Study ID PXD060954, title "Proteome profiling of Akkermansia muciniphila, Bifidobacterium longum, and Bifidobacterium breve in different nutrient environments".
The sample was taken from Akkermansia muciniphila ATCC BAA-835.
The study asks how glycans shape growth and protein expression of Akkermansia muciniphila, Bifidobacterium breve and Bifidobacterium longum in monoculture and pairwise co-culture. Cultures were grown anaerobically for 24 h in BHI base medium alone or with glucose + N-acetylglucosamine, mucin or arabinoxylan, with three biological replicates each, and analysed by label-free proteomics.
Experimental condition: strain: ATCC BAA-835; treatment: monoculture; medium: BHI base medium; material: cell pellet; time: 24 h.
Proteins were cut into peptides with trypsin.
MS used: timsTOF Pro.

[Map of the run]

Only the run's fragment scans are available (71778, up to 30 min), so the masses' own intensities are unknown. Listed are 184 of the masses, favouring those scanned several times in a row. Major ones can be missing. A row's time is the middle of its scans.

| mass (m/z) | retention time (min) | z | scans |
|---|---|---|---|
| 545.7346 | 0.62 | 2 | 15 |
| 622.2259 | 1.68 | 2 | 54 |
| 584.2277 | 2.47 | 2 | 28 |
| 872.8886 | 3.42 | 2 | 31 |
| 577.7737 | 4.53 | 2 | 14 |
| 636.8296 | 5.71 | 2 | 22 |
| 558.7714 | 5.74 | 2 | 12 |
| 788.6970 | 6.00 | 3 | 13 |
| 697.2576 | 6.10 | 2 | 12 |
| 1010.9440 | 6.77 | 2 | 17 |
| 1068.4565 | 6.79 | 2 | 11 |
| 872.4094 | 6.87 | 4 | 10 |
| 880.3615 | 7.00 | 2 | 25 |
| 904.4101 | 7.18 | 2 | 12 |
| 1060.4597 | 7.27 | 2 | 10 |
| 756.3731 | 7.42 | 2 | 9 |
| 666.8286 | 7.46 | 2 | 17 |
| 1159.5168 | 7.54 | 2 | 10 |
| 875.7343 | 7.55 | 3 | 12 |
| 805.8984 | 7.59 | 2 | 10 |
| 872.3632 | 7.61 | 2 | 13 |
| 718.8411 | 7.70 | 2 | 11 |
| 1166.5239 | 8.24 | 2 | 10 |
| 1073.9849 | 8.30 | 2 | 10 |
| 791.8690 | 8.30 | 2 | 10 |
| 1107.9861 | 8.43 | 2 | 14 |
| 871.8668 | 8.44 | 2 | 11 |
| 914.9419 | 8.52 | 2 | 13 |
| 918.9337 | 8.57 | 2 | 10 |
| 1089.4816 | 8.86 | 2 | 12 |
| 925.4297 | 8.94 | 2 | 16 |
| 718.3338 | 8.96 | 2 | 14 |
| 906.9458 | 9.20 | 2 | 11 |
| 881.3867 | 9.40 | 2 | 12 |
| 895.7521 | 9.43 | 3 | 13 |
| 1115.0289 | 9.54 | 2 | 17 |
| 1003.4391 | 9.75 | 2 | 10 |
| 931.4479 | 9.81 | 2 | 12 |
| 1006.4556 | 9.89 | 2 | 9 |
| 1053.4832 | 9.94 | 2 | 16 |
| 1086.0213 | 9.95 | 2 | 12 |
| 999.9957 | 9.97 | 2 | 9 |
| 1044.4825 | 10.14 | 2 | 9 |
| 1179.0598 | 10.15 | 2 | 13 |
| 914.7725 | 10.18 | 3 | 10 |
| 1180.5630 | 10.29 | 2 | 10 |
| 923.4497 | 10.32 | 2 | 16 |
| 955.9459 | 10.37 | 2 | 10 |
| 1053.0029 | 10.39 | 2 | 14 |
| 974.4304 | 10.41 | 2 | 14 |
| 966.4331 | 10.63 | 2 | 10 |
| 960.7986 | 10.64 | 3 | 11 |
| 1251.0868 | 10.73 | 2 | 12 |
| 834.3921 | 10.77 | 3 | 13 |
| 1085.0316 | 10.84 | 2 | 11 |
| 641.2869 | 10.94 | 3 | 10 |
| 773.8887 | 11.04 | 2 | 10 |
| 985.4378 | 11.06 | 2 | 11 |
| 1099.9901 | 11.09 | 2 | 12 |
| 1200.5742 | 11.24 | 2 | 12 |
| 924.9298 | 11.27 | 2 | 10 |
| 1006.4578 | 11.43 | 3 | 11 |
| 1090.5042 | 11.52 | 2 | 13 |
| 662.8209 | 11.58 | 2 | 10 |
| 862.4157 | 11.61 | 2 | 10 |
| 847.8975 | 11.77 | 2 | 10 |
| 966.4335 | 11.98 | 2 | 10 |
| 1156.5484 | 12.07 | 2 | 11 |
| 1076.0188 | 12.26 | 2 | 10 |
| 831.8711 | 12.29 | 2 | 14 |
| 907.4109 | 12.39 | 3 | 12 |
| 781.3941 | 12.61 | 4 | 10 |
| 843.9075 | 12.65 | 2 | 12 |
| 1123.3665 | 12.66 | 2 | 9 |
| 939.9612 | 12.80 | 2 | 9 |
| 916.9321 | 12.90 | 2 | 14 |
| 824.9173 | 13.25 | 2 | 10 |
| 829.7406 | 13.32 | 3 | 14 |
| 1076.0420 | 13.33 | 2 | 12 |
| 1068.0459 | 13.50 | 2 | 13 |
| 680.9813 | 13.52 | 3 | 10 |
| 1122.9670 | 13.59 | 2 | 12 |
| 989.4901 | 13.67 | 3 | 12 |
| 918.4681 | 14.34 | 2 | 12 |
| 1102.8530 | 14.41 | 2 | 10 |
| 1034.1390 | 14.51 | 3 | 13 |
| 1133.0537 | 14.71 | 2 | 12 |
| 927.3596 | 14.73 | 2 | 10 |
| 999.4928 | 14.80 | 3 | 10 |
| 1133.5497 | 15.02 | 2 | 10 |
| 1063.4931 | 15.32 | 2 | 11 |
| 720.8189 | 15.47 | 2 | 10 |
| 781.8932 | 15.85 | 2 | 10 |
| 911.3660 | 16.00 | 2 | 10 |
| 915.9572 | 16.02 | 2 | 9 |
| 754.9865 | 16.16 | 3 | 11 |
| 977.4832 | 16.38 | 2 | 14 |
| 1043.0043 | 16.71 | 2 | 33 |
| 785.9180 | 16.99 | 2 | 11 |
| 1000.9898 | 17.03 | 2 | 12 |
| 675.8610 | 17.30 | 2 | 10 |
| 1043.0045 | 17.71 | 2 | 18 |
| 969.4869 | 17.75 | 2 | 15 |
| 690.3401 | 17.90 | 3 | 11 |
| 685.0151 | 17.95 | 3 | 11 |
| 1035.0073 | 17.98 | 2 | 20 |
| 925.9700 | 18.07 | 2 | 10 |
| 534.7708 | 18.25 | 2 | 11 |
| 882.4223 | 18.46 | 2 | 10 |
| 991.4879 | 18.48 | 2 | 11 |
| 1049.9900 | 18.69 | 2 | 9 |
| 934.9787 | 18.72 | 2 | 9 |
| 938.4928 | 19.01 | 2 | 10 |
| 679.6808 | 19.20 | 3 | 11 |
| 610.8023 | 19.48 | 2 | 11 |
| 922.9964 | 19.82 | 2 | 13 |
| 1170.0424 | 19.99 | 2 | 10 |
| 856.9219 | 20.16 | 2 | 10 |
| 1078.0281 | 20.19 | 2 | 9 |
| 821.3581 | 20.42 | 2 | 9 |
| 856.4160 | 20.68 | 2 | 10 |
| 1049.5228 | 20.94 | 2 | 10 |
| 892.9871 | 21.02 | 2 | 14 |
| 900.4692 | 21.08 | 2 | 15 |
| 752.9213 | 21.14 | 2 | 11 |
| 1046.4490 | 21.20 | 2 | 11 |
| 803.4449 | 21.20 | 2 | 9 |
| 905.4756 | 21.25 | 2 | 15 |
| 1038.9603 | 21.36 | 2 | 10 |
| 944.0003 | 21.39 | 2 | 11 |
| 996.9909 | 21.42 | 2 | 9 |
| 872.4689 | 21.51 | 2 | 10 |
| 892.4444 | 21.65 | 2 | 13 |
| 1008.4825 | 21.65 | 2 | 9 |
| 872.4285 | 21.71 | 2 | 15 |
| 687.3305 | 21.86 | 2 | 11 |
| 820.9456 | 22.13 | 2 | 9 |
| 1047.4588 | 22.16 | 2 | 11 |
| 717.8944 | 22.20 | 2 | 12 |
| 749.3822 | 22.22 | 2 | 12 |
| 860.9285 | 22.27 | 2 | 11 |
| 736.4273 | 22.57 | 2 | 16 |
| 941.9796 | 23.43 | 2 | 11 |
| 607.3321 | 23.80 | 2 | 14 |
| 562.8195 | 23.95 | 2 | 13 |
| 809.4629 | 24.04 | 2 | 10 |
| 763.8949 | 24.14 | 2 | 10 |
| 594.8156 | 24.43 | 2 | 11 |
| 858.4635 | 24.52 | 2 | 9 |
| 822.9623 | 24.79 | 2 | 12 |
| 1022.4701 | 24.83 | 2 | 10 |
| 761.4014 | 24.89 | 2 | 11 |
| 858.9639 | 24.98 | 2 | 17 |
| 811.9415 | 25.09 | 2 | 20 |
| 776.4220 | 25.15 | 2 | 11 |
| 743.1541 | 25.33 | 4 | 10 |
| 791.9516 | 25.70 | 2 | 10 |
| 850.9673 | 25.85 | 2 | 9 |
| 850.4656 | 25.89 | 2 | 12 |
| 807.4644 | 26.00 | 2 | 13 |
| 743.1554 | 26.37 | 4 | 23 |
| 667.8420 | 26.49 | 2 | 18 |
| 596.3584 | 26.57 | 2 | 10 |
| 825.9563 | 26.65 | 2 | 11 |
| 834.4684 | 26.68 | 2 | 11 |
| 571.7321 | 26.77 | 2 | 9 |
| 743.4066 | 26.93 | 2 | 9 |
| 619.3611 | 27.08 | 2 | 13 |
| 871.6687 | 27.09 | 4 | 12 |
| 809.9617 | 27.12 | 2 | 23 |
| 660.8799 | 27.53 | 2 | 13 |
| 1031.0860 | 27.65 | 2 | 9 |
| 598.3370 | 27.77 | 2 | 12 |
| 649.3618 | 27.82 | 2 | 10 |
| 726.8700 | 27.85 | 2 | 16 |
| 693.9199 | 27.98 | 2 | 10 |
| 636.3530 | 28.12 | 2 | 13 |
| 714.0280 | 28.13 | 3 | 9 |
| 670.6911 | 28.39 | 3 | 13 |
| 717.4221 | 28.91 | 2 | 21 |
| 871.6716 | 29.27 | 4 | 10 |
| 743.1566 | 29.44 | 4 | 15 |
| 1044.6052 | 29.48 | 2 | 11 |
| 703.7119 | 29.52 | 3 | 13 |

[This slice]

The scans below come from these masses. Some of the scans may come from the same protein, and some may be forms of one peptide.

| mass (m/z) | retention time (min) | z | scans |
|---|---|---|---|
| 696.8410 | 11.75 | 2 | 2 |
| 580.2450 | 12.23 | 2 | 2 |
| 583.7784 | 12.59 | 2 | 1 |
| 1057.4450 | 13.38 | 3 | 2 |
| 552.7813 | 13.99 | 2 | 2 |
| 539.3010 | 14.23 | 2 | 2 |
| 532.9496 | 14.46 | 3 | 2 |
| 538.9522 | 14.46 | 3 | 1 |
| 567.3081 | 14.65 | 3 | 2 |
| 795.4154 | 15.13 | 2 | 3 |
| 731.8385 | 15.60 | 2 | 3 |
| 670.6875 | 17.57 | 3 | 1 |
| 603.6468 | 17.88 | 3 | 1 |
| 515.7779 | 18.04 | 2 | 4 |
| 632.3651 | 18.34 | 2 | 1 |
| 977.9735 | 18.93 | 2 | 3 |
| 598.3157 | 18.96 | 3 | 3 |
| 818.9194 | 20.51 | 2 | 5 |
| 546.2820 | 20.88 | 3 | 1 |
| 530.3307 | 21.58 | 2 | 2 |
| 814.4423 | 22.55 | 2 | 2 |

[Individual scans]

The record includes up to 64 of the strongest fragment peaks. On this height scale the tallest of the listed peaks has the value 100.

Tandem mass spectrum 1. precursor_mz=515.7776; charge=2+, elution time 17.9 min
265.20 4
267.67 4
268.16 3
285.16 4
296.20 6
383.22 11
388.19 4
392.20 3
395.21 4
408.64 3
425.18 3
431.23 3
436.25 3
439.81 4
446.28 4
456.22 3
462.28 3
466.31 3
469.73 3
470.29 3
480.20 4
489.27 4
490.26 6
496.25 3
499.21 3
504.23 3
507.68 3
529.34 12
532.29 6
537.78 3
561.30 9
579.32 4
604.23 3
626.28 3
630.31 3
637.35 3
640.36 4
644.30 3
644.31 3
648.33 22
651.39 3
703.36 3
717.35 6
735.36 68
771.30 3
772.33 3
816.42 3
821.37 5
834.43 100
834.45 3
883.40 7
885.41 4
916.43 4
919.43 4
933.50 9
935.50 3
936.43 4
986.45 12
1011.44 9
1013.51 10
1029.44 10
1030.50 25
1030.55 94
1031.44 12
Candidate peptides: unidentified

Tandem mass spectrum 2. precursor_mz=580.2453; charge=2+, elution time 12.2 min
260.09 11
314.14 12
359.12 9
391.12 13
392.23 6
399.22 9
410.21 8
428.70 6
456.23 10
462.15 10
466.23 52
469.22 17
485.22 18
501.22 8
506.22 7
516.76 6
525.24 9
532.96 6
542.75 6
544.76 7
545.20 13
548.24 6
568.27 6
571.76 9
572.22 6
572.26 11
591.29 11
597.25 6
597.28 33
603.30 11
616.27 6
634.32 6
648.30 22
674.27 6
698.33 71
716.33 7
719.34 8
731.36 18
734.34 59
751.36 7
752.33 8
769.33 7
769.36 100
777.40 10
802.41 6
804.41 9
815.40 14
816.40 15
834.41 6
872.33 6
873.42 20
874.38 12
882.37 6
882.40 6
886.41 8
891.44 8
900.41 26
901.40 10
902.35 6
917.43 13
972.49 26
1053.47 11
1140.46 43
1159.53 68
Candidate peptides: unassigned

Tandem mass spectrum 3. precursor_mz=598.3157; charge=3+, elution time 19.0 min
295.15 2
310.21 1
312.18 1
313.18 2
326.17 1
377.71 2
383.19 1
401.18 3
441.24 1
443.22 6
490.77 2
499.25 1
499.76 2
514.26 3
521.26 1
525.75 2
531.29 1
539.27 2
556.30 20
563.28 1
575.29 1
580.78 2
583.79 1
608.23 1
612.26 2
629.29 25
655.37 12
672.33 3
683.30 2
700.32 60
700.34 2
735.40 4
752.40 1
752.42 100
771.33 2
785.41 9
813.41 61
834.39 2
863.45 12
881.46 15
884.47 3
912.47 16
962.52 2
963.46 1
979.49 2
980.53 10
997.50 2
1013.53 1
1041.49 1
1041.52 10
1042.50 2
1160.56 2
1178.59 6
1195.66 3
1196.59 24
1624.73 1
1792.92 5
Candidate peptides:
#1 REDIDAIVEPVLMHR (prob. 0.99)
Interpreted peaks:
ion	m/z
y2	312.18
y3	443.22
y4	556.30
y5	655.37
y6	752.42
y7	881.46
y7^2	441.24
y8	980.53
y8^2	490.77
b3	401.18
b4	514.26
b5	629.29
b6	700.32
b7	813.41
b8	912.47
b9	1041.52
b9^2	521.26
y2-17	295.15
y4-17	539.27
y6-17	735.40
y7-18	863.45
y8-18	962.52
b5-17	612.26
b6-17	683.30
a6	672.33
a7	785.41
a8	884.47
parent	1792.92
int PVL	310.21
int VEP	326.17

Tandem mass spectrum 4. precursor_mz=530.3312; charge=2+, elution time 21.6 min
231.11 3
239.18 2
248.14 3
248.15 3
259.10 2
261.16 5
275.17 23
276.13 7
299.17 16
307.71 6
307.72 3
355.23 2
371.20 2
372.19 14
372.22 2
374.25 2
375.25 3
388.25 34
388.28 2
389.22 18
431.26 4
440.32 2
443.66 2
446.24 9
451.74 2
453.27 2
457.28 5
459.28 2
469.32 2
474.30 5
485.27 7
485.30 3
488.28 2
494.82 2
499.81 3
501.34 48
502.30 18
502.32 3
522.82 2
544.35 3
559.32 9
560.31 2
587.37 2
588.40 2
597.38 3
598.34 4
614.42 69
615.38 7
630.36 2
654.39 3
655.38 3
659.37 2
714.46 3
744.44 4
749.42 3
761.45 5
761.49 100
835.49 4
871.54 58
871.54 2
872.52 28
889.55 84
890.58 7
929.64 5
Candidate peptides:
#1 AVQFLILGAK (prob. 0.99)
Interpreted peaks:
ion	m/z
y3	275.17
y4	388.25
y5	501.34
y6	614.42
y6^2	307.71
y7	761.49
y8	889.55
y9^2	494.82
b3	299.17
b4	446.24
b5	559.32
y8-17	872.52
b6-18	654.39
b6-17	655.38
int QF-28	248.14
int FL	261.16
int QF	276.13
int ILGA	355.23
int FLI	374.25
int QFL	389.22
int VQFL	488.28
int QFLI	502.30

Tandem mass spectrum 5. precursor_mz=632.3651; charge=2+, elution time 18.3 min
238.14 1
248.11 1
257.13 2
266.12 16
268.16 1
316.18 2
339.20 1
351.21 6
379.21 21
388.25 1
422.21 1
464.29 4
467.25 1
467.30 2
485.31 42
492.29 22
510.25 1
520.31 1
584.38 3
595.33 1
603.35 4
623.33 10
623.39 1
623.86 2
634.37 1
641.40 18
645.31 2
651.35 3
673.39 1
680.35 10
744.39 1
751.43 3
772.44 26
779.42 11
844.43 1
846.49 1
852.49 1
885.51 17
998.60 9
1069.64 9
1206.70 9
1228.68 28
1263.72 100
Candidate peptides:
#1 GHALLMGVPGLAK (prob. 0.99)
Interpreted peaks:
ion	m/z
y4	388.25
y5	485.31
y6	584.38
y7	641.40
y8	772.44
y9	885.51
y10	998.60
y11	1069.64
y12	1206.70
b3	266.12
b4	379.21
b5	492.29
b6	623.33
b7	680.35
b8	779.42
b10^2	467.25
b3-18	248.11
a4	351.21
a8	751.43
parent	1263.72
int PGL	268.16
int PGLA	339.20

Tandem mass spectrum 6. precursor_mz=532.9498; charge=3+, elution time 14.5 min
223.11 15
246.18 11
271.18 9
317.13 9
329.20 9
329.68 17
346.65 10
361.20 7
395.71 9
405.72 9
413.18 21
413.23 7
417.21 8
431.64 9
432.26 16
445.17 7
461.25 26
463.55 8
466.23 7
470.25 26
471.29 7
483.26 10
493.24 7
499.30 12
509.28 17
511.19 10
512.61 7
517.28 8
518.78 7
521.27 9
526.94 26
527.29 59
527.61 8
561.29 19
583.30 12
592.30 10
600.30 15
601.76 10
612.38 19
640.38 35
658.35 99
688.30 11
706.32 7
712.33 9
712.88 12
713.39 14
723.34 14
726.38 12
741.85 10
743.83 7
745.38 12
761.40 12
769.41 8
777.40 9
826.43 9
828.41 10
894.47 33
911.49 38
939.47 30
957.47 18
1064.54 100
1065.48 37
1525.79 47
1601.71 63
Candidate peptides:
#1 ATRPTLET(-18.01)SPEWVK (prob. 0.80)
#2 ATRPTLE(-18.01)TSPEWVK (prob. 0.05)
Interpreted peaks for the leading candidate:
ion	m/z
y2	246.18
y3	432.26
y5	658.35
y5^2	329.68
y6	745.38
y8	957.47
y12^2	712.88
y13	1525.79
b3	329.20
b5	527.29
b6	640.38
b7	769.41
b9	939.47
b9^2	470.25
b10^2	518.78
b11^2	583.30
y7-18^2	405.72
b5-18	509.28
b9-18^2	461.25
a5	499.30
a6	612.38
a9	911.49
parent-18^3	526.94
int PEW	413.18
y12^2 isotope	713.39

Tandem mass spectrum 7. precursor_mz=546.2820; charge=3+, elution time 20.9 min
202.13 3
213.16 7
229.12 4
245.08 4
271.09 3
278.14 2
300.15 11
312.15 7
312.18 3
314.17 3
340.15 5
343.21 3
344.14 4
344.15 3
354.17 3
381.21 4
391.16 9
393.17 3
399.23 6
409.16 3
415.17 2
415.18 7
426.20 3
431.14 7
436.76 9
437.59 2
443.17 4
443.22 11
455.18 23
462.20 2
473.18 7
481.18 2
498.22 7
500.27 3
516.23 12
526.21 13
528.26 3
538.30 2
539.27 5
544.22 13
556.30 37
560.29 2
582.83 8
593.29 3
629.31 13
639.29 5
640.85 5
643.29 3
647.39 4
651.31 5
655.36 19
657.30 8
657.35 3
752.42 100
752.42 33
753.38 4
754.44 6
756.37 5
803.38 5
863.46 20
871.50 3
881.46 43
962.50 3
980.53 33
Against scan 3, this peptide measures about 156.10 Da lighter. The peaks in common include scan 3's y2, y3, y4, y5, y6, y7 and y8. Moved by the same mass: that scan's b3 to 245.08 (b2 here), b5 to 473.18 (b4 here), b6 to 544.22 (b5 here), b7 to 657.30 (b6 here), b8 to 756.37 (b7 here).
Candidate peptides:
#1 EDIDAIVEPVLMHR (prob. 0.99)
Interpreted peaks:
ion	m/z
y2	312.18
y3	443.22
y4	556.30
y5	655.36
y6	752.42
y7	881.46
y8	980.53
y10^2	582.83
b2	245.08
b4	473.18
b5	544.22
b6	657.30
b7	756.37
y3-17	426.20
y4-17	539.27
y7-18	863.46
y9-18^2	538.30
b3-18	340.15
b4-18	455.18
b5-18	526.21
b6-18	639.29
a5	516.23
a6	629.31
int DI	229.12
int IDA	300.15
int DID	344.14
int DAIV	399.23
int DIDA	415.18

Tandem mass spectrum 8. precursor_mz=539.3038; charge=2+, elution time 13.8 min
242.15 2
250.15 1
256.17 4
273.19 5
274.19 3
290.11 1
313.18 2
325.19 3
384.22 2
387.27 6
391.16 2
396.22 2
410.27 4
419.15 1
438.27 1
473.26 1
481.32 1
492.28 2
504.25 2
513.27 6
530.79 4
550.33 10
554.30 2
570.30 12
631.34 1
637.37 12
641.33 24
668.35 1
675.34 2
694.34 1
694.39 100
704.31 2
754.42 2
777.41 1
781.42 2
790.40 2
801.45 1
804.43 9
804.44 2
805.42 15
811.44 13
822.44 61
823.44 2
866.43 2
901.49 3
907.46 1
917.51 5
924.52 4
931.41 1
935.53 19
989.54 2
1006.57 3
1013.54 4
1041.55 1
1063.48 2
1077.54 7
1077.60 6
Candidate peptides:
#1 AALQGSYIVR (prob. 0.99)
Interpreted peaks:
ion	m/z
y2	274.19
y3	387.27
y4	550.33
y5	637.37
y6	694.39
y7	822.44
y8	935.53
y9	1006.57
b3	256.17
b4	384.22
y7-18	804.44
y7-17	805.42
y8-18	917.51
y9-17	989.54
parent-17^2	530.79
parent	1077.60
int LQ	242.15
int ALQ	313.18

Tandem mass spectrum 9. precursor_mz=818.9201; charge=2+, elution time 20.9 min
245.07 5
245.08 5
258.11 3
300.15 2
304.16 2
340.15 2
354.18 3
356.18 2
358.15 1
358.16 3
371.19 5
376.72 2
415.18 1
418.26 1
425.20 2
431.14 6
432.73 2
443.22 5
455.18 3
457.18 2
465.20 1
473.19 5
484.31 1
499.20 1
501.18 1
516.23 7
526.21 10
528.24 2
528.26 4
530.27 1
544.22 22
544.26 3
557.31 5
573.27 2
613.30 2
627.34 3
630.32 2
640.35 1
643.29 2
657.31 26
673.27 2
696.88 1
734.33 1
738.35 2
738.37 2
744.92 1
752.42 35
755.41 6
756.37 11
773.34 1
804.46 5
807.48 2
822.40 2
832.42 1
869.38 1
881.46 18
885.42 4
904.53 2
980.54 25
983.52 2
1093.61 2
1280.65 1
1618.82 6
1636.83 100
Same neutral mass as scan 7, in a different charge state and at about the same time. Shared peaks include that scan's b4, b5, b6, b7, y3, y6, y7 and y8.
Candidate peptides:
#1 EDIDAIVEPVLMHR (prob. 0.99)
Interpreted peaks:
ion	m/z
y3	443.22
y6	752.42
y7	881.46
y8	980.54
y9	1093.61
y11^2	640.35
y12^2	696.88
b2	245.08
b3	358.16
b4	473.19
b5	544.22
b6	657.31
b7	756.37
b8	885.42
b3-18	340.15
b4-18	455.18
b5-18	526.21
b7-18	738.37
a5	516.23
parent	1636.83
int IDA	300.15
int DIDA	415.18

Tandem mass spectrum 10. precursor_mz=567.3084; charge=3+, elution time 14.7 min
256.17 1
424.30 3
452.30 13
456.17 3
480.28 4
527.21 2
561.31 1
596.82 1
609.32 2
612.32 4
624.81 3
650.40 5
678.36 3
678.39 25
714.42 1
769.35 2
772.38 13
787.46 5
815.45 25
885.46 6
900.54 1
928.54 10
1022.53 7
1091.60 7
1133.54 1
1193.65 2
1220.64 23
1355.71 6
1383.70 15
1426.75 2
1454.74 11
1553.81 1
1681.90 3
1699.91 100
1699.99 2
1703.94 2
Candidate peptides:
#1 RVPVPEHIYEYAVK (prob. 0.99)
Interpreted peaks:
ion	m/z
y4	480.28
y5	609.32
y6	772.38
y7	885.46
y8	1022.53
y10^2	624.81
b2	256.17
b4	452.30
b6	678.39
b7	815.45
b8	928.54
b9	1091.60
b10	1220.64
b11	1383.70
b12	1454.74
b13	1553.81
y12-18	1426.75
a4	424.30
a6	650.40
a7	787.46
a8	900.54
a11	1355.71
parent-18^3	561.31
parent	1699.91
int YEY	456.17
int YEYA	527.21
int PEHIYE	769.35

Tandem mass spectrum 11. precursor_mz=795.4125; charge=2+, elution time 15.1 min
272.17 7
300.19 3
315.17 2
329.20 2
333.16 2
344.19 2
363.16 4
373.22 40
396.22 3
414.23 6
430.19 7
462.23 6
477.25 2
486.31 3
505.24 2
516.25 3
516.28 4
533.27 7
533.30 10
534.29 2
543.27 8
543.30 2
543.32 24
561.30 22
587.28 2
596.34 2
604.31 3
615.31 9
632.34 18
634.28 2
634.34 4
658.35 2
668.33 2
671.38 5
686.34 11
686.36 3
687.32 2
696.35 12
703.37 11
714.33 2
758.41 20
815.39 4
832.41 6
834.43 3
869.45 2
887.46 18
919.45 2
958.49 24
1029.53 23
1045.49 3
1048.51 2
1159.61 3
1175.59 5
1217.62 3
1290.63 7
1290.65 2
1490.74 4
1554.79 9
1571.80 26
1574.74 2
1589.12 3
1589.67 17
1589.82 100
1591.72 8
Candidate peptides:
#1 VVTNFAAESQGITPR (prob. 0.99)
Interpreted peaks:
ion	m/z
y2	272.17
y3	373.22
y4	486.31
y5	543.32
y6	671.38
y7	758.41
y8	887.46
y9	958.49
y10	1029.53
y12	1290.65
y13^2	696.35
y14	1490.74
b3	300.19
b4	414.23
b5	561.30
b6	632.34
b7	703.37
b8	832.41
b9	919.45
b12	1217.62
y8-18	869.45
b4-18	396.22
b5-18	543.30
b6-17	615.31
b7-17	686.36
b8-17	815.39
parent	1589.82
int VTN	315.17
int NFA	333.16
int TNF	363.16
int VTNF	462.23

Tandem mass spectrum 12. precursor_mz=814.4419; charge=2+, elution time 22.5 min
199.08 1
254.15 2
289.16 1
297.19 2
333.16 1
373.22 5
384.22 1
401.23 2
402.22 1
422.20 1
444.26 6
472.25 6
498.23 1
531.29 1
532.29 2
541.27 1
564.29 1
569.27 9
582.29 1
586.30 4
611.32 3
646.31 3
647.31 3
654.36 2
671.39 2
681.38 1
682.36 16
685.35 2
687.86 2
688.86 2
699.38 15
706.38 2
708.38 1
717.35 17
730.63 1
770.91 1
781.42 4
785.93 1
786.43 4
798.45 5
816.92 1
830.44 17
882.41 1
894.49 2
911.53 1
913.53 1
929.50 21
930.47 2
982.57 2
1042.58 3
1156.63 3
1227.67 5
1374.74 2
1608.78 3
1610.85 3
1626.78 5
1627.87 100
Candidate peptides:
#1 GPVFANIVLADEINR (prob. 0.99)
Interpreted peaks:
ion	m/z
y2	289.16
y4	531.29
y5	646.31
y6	717.35
y7	830.44
y8	929.50
y9	1042.58
y10	1156.63
y11	1227.67
y12	1374.74
y12^2	687.86
y14^2	785.93
b3	254.15
b5	472.25
b6	586.30
b7	699.38
b8	798.45
b9	911.53
b10	982.57
b6-17	569.27
b7-18	681.38
b7-17	682.36
b8-17	781.42
b9-17	894.49
a5	444.26
a7	671.39
parent	1627.87

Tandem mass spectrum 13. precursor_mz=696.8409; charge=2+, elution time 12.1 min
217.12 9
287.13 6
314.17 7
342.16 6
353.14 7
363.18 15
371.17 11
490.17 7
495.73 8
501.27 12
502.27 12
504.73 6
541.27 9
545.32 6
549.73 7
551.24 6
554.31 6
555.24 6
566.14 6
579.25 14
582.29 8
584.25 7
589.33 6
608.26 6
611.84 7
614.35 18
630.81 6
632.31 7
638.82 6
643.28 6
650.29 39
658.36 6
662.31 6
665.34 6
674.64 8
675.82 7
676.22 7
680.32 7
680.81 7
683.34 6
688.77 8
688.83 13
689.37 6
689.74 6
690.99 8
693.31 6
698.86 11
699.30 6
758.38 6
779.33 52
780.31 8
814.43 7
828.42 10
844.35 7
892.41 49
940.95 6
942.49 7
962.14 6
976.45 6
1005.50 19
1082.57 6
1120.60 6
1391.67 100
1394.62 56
Candidate peptides:
#1 TQSALLEAM(+15.99)QER (prob. 0.99)
Interpreted peaks:
ion	m/z
y4	579.25
y5	650.29
y6	779.33
y7	892.41
y8	1005.50
y10^2	582.29
b5	501.27
b6	614.35
b8	814.43
y2-17	287.13
y7-64	828.42
int LEA	314.17

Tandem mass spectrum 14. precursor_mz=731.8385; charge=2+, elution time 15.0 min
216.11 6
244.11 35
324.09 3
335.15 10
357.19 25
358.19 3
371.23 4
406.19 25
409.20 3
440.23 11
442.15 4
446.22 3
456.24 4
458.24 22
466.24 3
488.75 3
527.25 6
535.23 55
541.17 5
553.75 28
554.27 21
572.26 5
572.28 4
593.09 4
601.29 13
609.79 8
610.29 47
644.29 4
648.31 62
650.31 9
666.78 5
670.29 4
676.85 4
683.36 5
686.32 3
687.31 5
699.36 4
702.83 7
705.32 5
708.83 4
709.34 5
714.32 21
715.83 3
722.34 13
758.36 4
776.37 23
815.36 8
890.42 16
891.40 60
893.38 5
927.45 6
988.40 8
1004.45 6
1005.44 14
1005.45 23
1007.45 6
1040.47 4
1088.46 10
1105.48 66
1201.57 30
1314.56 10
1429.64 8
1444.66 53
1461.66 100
Candidate peptides: no confident match
Several fragments fit a peptide of similar m/z: GWITNNQIEAC(+57.02)R (2+), giving b2 244.11, y2 335.15, b3 357.19, y3 406.19, b4 458.24, y4 535.23, b5 572.28, y5 648.31, b6 686.32, y6 776.37, y7 890.42

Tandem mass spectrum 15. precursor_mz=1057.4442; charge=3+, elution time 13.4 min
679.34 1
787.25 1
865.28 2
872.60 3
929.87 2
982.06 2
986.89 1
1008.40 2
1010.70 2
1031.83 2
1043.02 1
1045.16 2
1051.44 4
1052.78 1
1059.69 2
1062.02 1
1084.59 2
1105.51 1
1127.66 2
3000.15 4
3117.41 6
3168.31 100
Candidate peptides: unidentified

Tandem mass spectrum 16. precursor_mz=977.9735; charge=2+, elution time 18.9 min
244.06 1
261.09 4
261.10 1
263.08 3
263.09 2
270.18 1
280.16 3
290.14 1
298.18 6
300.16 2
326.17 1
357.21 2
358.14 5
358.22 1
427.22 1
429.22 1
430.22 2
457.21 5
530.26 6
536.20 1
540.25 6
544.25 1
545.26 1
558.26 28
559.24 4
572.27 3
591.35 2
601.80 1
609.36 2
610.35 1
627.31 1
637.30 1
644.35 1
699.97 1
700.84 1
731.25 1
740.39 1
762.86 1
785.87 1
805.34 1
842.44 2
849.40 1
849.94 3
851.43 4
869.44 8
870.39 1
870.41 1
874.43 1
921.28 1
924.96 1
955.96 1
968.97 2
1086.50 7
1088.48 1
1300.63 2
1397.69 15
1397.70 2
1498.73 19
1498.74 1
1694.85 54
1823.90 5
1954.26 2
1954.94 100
Candidate peptides:
#1 MEPVTPTLPDDDVAAIDR (prob. 0.99)
Interpreted peaks:
ion	m/z
y2	290.14
y8	874.43
y10	1086.50
y12	1300.63
y13	1397.69
y14	1498.74
y16	1694.85
y17	1823.90
b2	261.09
b3	358.14
b4	457.21
b5	558.26
b8	869.44
b5-18	540.25
b6-18	637.30
b8-18	851.43
a4	429.22
a5	530.26
parent-18^2	968.97
parent	1954.94
int PVT-18	280.16
int PVT	298.18
int TPT	300.16
int EPV	326.17
int EPVT	427.22
int PVTPTL	609.36

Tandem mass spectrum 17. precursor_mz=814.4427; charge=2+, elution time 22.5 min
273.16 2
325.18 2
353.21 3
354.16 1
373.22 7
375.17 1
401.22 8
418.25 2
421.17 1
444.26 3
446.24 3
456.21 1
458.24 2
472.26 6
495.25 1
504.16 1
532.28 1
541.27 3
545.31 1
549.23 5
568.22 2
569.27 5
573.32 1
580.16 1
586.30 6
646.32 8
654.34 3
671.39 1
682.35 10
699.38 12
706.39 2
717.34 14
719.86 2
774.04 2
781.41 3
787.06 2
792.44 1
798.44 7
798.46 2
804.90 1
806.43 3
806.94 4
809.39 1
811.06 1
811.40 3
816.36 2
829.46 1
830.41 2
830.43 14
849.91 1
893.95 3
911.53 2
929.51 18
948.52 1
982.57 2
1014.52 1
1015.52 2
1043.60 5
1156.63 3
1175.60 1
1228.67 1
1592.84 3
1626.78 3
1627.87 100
Same precursor as scan 12 and at about the same time. The peaks in common include that scan's b8, b9, b10, y5, y6, y7, y8 and y10.
Candidate peptides:
#1 GPVFANIVLADEINR (prob. 0.99)
Interpreted peaks:
ion	m/z
y5	646.32
y6	717.34
y7	830.43
y8	929.51
y10	1156.63
b4	401.22
b5	472.26
b6	586.30
b7	699.38
b8	798.46
b9	911.53
b10	982.57
b6-17	569.27
b7-17	682.35
a4	373.22
a5	444.26
a7	671.39
parent	1627.87
int FANI	446.24

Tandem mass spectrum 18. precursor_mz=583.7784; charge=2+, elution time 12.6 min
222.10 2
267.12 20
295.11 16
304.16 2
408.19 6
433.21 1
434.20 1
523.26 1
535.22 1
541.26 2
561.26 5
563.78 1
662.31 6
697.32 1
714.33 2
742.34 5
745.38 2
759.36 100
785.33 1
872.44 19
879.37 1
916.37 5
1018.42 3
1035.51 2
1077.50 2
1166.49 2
Candidate peptides:
#1 MYIPTQEER (prob. 0.99)
Interpreted peaks:
ion	m/z
y2	304.16
y3	433.21
y4	561.26
y5	662.31
y6	759.36
y7	872.44
y8	1035.51
b2	295.11
b3	408.19
y6-17	742.34
a2	267.12

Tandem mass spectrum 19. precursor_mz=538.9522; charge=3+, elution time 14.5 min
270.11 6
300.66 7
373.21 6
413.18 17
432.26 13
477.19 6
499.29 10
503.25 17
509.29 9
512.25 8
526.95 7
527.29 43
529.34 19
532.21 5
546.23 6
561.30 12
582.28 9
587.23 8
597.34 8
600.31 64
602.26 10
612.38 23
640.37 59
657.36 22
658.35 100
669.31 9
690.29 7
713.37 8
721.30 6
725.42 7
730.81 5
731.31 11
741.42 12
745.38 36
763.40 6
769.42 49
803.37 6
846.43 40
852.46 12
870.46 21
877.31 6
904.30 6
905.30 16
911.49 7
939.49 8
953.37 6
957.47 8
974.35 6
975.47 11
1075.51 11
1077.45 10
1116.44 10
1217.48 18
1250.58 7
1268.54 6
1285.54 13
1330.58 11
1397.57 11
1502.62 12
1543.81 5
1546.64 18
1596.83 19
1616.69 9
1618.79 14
Candidate peptides:
#1 ATRPTLETSPEWVK (prob. 0.99)
Interpreted peaks:
ion	m/z
y3	432.26
y4	561.30
y5	658.35
y6	745.38
y7	846.43
y8	975.47
y13	1543.81
b5	527.29
b6	640.37
b7	769.42
b8	870.46
y8-18	957.47
y12-17^2	713.37
y13-18^2	763.40
b5-18	509.29
b8-18	852.46
b9-18	939.49
a5	499.29
a6	612.38
a7	741.42
int PEW	413.18
int PEWV	512.25

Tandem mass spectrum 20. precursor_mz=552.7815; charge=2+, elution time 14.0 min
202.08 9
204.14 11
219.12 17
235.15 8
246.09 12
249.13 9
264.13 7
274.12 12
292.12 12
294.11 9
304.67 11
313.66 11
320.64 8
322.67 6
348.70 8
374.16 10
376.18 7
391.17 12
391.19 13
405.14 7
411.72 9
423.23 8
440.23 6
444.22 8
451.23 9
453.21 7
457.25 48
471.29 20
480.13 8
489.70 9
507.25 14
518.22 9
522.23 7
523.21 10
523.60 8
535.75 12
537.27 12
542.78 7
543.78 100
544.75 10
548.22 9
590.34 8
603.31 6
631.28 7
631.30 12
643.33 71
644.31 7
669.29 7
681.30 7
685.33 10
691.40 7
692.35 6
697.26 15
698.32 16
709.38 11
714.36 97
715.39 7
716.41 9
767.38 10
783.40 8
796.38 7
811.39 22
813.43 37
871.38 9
Candidate peptides:
#1 QYVAWGAGPR (prob. 0.90)
Interpreted peaks:
ion	m/z
y5	457.25
y6	643.33
y7	714.36
y8	813.43
b2	292.12
b3	391.19
y5-17	440.23
y6-17^2	313.66
b2-18	274.12
b3-17	374.16
b4-18	444.22
b5-17	631.28
a2	264.13
parent-18^2	543.78

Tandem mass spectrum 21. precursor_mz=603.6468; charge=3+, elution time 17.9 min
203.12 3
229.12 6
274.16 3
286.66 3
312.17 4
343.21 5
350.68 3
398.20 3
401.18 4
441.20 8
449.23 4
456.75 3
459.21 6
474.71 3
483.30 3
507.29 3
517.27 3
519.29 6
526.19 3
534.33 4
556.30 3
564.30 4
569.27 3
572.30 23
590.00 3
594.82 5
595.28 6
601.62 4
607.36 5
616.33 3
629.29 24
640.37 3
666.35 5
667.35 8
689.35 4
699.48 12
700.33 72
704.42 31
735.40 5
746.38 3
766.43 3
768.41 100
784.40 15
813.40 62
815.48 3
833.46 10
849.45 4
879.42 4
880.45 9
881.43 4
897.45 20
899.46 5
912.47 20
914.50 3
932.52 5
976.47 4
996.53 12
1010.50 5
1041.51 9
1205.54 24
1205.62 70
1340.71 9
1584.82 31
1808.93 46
Compared with scan 3, this peptide measures about 15.99 Da heavier. Shared peaks include that scan's b3, b5, b6, b7, b8, b9 and y2. Moved by the same mass, divided by the ion's charge: that scan's y3 to 459.21, y4 to 572.30, y6 to 768.41, y7 to 897.45, y7^2 to 449.23.
Candidate peptides:
#1 REDIDAIVEPVLM(+15.99)HR (prob. 0.99)
Interpreted peaks:
ion	m/z
y2	312.17
y3	459.21
y4	572.30
y4^2	286.66
y6	768.41
y7	897.45
y7^2	449.23
y8	996.53
b3	401.18
b5	629.29
b6	700.33
b7	813.40
b8	912.47
b9	1041.51
y6-64	704.42
y7-17	880.45
y8-64	932.52
b7-18^2	398.20
b12-17^2	667.35
parent	1808.93
int DI	229.12

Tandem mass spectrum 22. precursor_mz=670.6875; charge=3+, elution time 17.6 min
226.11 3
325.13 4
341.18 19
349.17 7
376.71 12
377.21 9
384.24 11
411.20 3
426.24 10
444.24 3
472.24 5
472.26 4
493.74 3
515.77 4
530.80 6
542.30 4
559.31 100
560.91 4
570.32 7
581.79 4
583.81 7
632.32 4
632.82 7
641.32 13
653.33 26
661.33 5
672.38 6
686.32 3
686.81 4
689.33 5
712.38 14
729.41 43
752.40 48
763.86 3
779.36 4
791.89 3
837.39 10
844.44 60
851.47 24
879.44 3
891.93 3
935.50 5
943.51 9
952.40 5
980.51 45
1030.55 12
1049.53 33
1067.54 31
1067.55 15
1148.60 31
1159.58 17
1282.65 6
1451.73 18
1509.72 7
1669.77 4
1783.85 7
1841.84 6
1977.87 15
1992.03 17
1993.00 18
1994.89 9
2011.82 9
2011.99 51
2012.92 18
Candidate peptides:
#1 AGVRPGDVVESVNGIPLDSK selected as M+1 (prob. 0.90)
Interpreted peaks:
ion	m/z
y3	349.17
y5	559.31
y6	672.38
y7	729.41
b4	384.24
b7	653.33
b8	752.40
b8^2	376.71
b9	851.47
b9^2	426.24
b10	980.51
b11	1067.55
b12^2	583.81
y4-18	444.24
y7-17	712.38
b11-18	1049.53
b12-18	1148.60
b13-17^2	632.32
b13-17^2 isotope	632.82

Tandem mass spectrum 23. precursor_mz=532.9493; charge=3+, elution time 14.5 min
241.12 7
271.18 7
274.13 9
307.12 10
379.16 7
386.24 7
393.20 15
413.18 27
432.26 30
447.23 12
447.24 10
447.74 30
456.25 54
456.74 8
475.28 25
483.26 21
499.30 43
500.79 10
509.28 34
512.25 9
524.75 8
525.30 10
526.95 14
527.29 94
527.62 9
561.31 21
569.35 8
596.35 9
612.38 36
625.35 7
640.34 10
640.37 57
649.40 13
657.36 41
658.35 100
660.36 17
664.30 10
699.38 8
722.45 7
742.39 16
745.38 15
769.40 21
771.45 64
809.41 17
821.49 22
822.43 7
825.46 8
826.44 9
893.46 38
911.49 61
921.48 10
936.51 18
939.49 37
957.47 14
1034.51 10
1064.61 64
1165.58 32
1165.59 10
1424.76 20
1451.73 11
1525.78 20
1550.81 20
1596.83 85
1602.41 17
Against scan 19, this peptide measures about 18.01 Da lighter. Recurring here: scan 19's b5, b6, y3, y4, y5 and y6. Moved by the same mass: that scan's y8 to 957.47, y13 to 1525.78.
Candidate peptides:
#1 ATRPTLET(-18.01)SPEWVK (prob. 0.65)
#2 ATRPTLE(-18.01)TSPEWVK (prob. 0.25)
Interpreted peaks for the leading candidate:
ion	m/z
y3	432.26
y4	561.31
y5	658.35
y6	745.38
y8	957.47
y12	1424.76
y13	1525.78
b5	527.29
b6	640.37
b9	939.49
b11	1165.58
y5-18	640.34
b5-18	509.28
b9-18	921.48
a5	499.30
a6	612.38
a9	911.49
parent-18^3	526.95
parent	1596.83
int PEW	413.18
int PEWV	512.25

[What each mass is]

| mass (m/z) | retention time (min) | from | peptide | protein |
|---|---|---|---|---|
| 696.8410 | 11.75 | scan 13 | TQSALLEAM(+15.99)QER | ATPase associated with various cellular activities AAA_3 (B2UPQ0) |
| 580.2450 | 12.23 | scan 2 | unknown | - |
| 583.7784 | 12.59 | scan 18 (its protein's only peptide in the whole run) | MYIPTQEER | Uncharacterized protein (B2ULI8) (rests on one peptide) |
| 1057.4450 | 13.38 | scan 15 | unknown | - |
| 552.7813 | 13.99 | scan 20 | QYVAWGAGPR | ATPase associated with various cellular activities AAA_3 (B2UPQ0) |
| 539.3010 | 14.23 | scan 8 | AALQGSYIVR | ATPase associated with various cellular activities AAA_3 (B2UPQ0) |
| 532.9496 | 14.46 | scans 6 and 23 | ATRPTLET(-18.01)SPEWVK (site uncertain) | ATPase associated with various cellular activities AAA_3 (B2UPQ0) |
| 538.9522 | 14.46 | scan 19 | ATRPTLETSPEWVK | ATPase associated with various cellular activities AAA_3 (B2UPQ0) |
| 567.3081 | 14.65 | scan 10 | RVPVPEHIYEYAVK | ATPase associated with various cellular activities AAA_3 (B2UPQ0) |
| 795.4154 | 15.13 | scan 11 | VVTNFAAESQGITPR | ATPase associated with various cellular activities AAA_3 (B2UPQ0) |
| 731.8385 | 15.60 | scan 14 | unknown | - |
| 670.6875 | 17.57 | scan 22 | AGVRPGDVVESVNGIPLDSK selected as M+1 | Trypsin-like protein serine protease typically periplasmic contain C-terminal PDZ domain-like protein (B2UPX2) |
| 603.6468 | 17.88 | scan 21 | REDIDAIVEPVLM(+15.99)HR | ATPase associated with various cellular activities AAA_3 (B2UPQ0) |
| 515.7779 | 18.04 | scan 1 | unknown | - |
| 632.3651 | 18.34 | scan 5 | GHALLMGVPGLAK | ATPase associated with various cellular activities AAA_3 (B2UPQ0) |
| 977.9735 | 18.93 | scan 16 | MEPVTPTLPDDDVAAIDR | ATPase associated with various cellular activities AAA_3 (B2UPQ0) |
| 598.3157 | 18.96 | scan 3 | REDIDAIVEPVLMHR | ATPase associated with various cellular activities AAA_3 (B2UPQ0) |
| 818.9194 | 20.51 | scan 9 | EDIDAIVEPVLMHR | ATPase associated with various cellular activities AAA_3 (B2UPQ0) |
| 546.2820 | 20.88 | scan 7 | EDIDAIVEPVLMHR | ATPase associated with various cellular activities AAA_3 (B2UPQ0) |
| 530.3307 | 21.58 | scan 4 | AVQFLILGAK | ATPase associated with various cellular activities AAA_3 (B2UPQ0) |
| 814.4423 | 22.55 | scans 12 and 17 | GPVFANIVLADEINR | ATPase associated with various cellular activities AAA_3 (B2UPQ0) |

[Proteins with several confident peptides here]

- Scans 3, 4, 5, 6, 7, 8, 9, 10, 11, 12, 13, 16, 17, 19, 20, 21 and 23: 12 peptides of ATPase associated with various cellular activities AAA_3 (Amuc_2119, B2UPQ0). These scans cover residues 1-18, 52-64, 115-129, 134-145, 232-245, 249-282 and 285-324 of its 334 residues.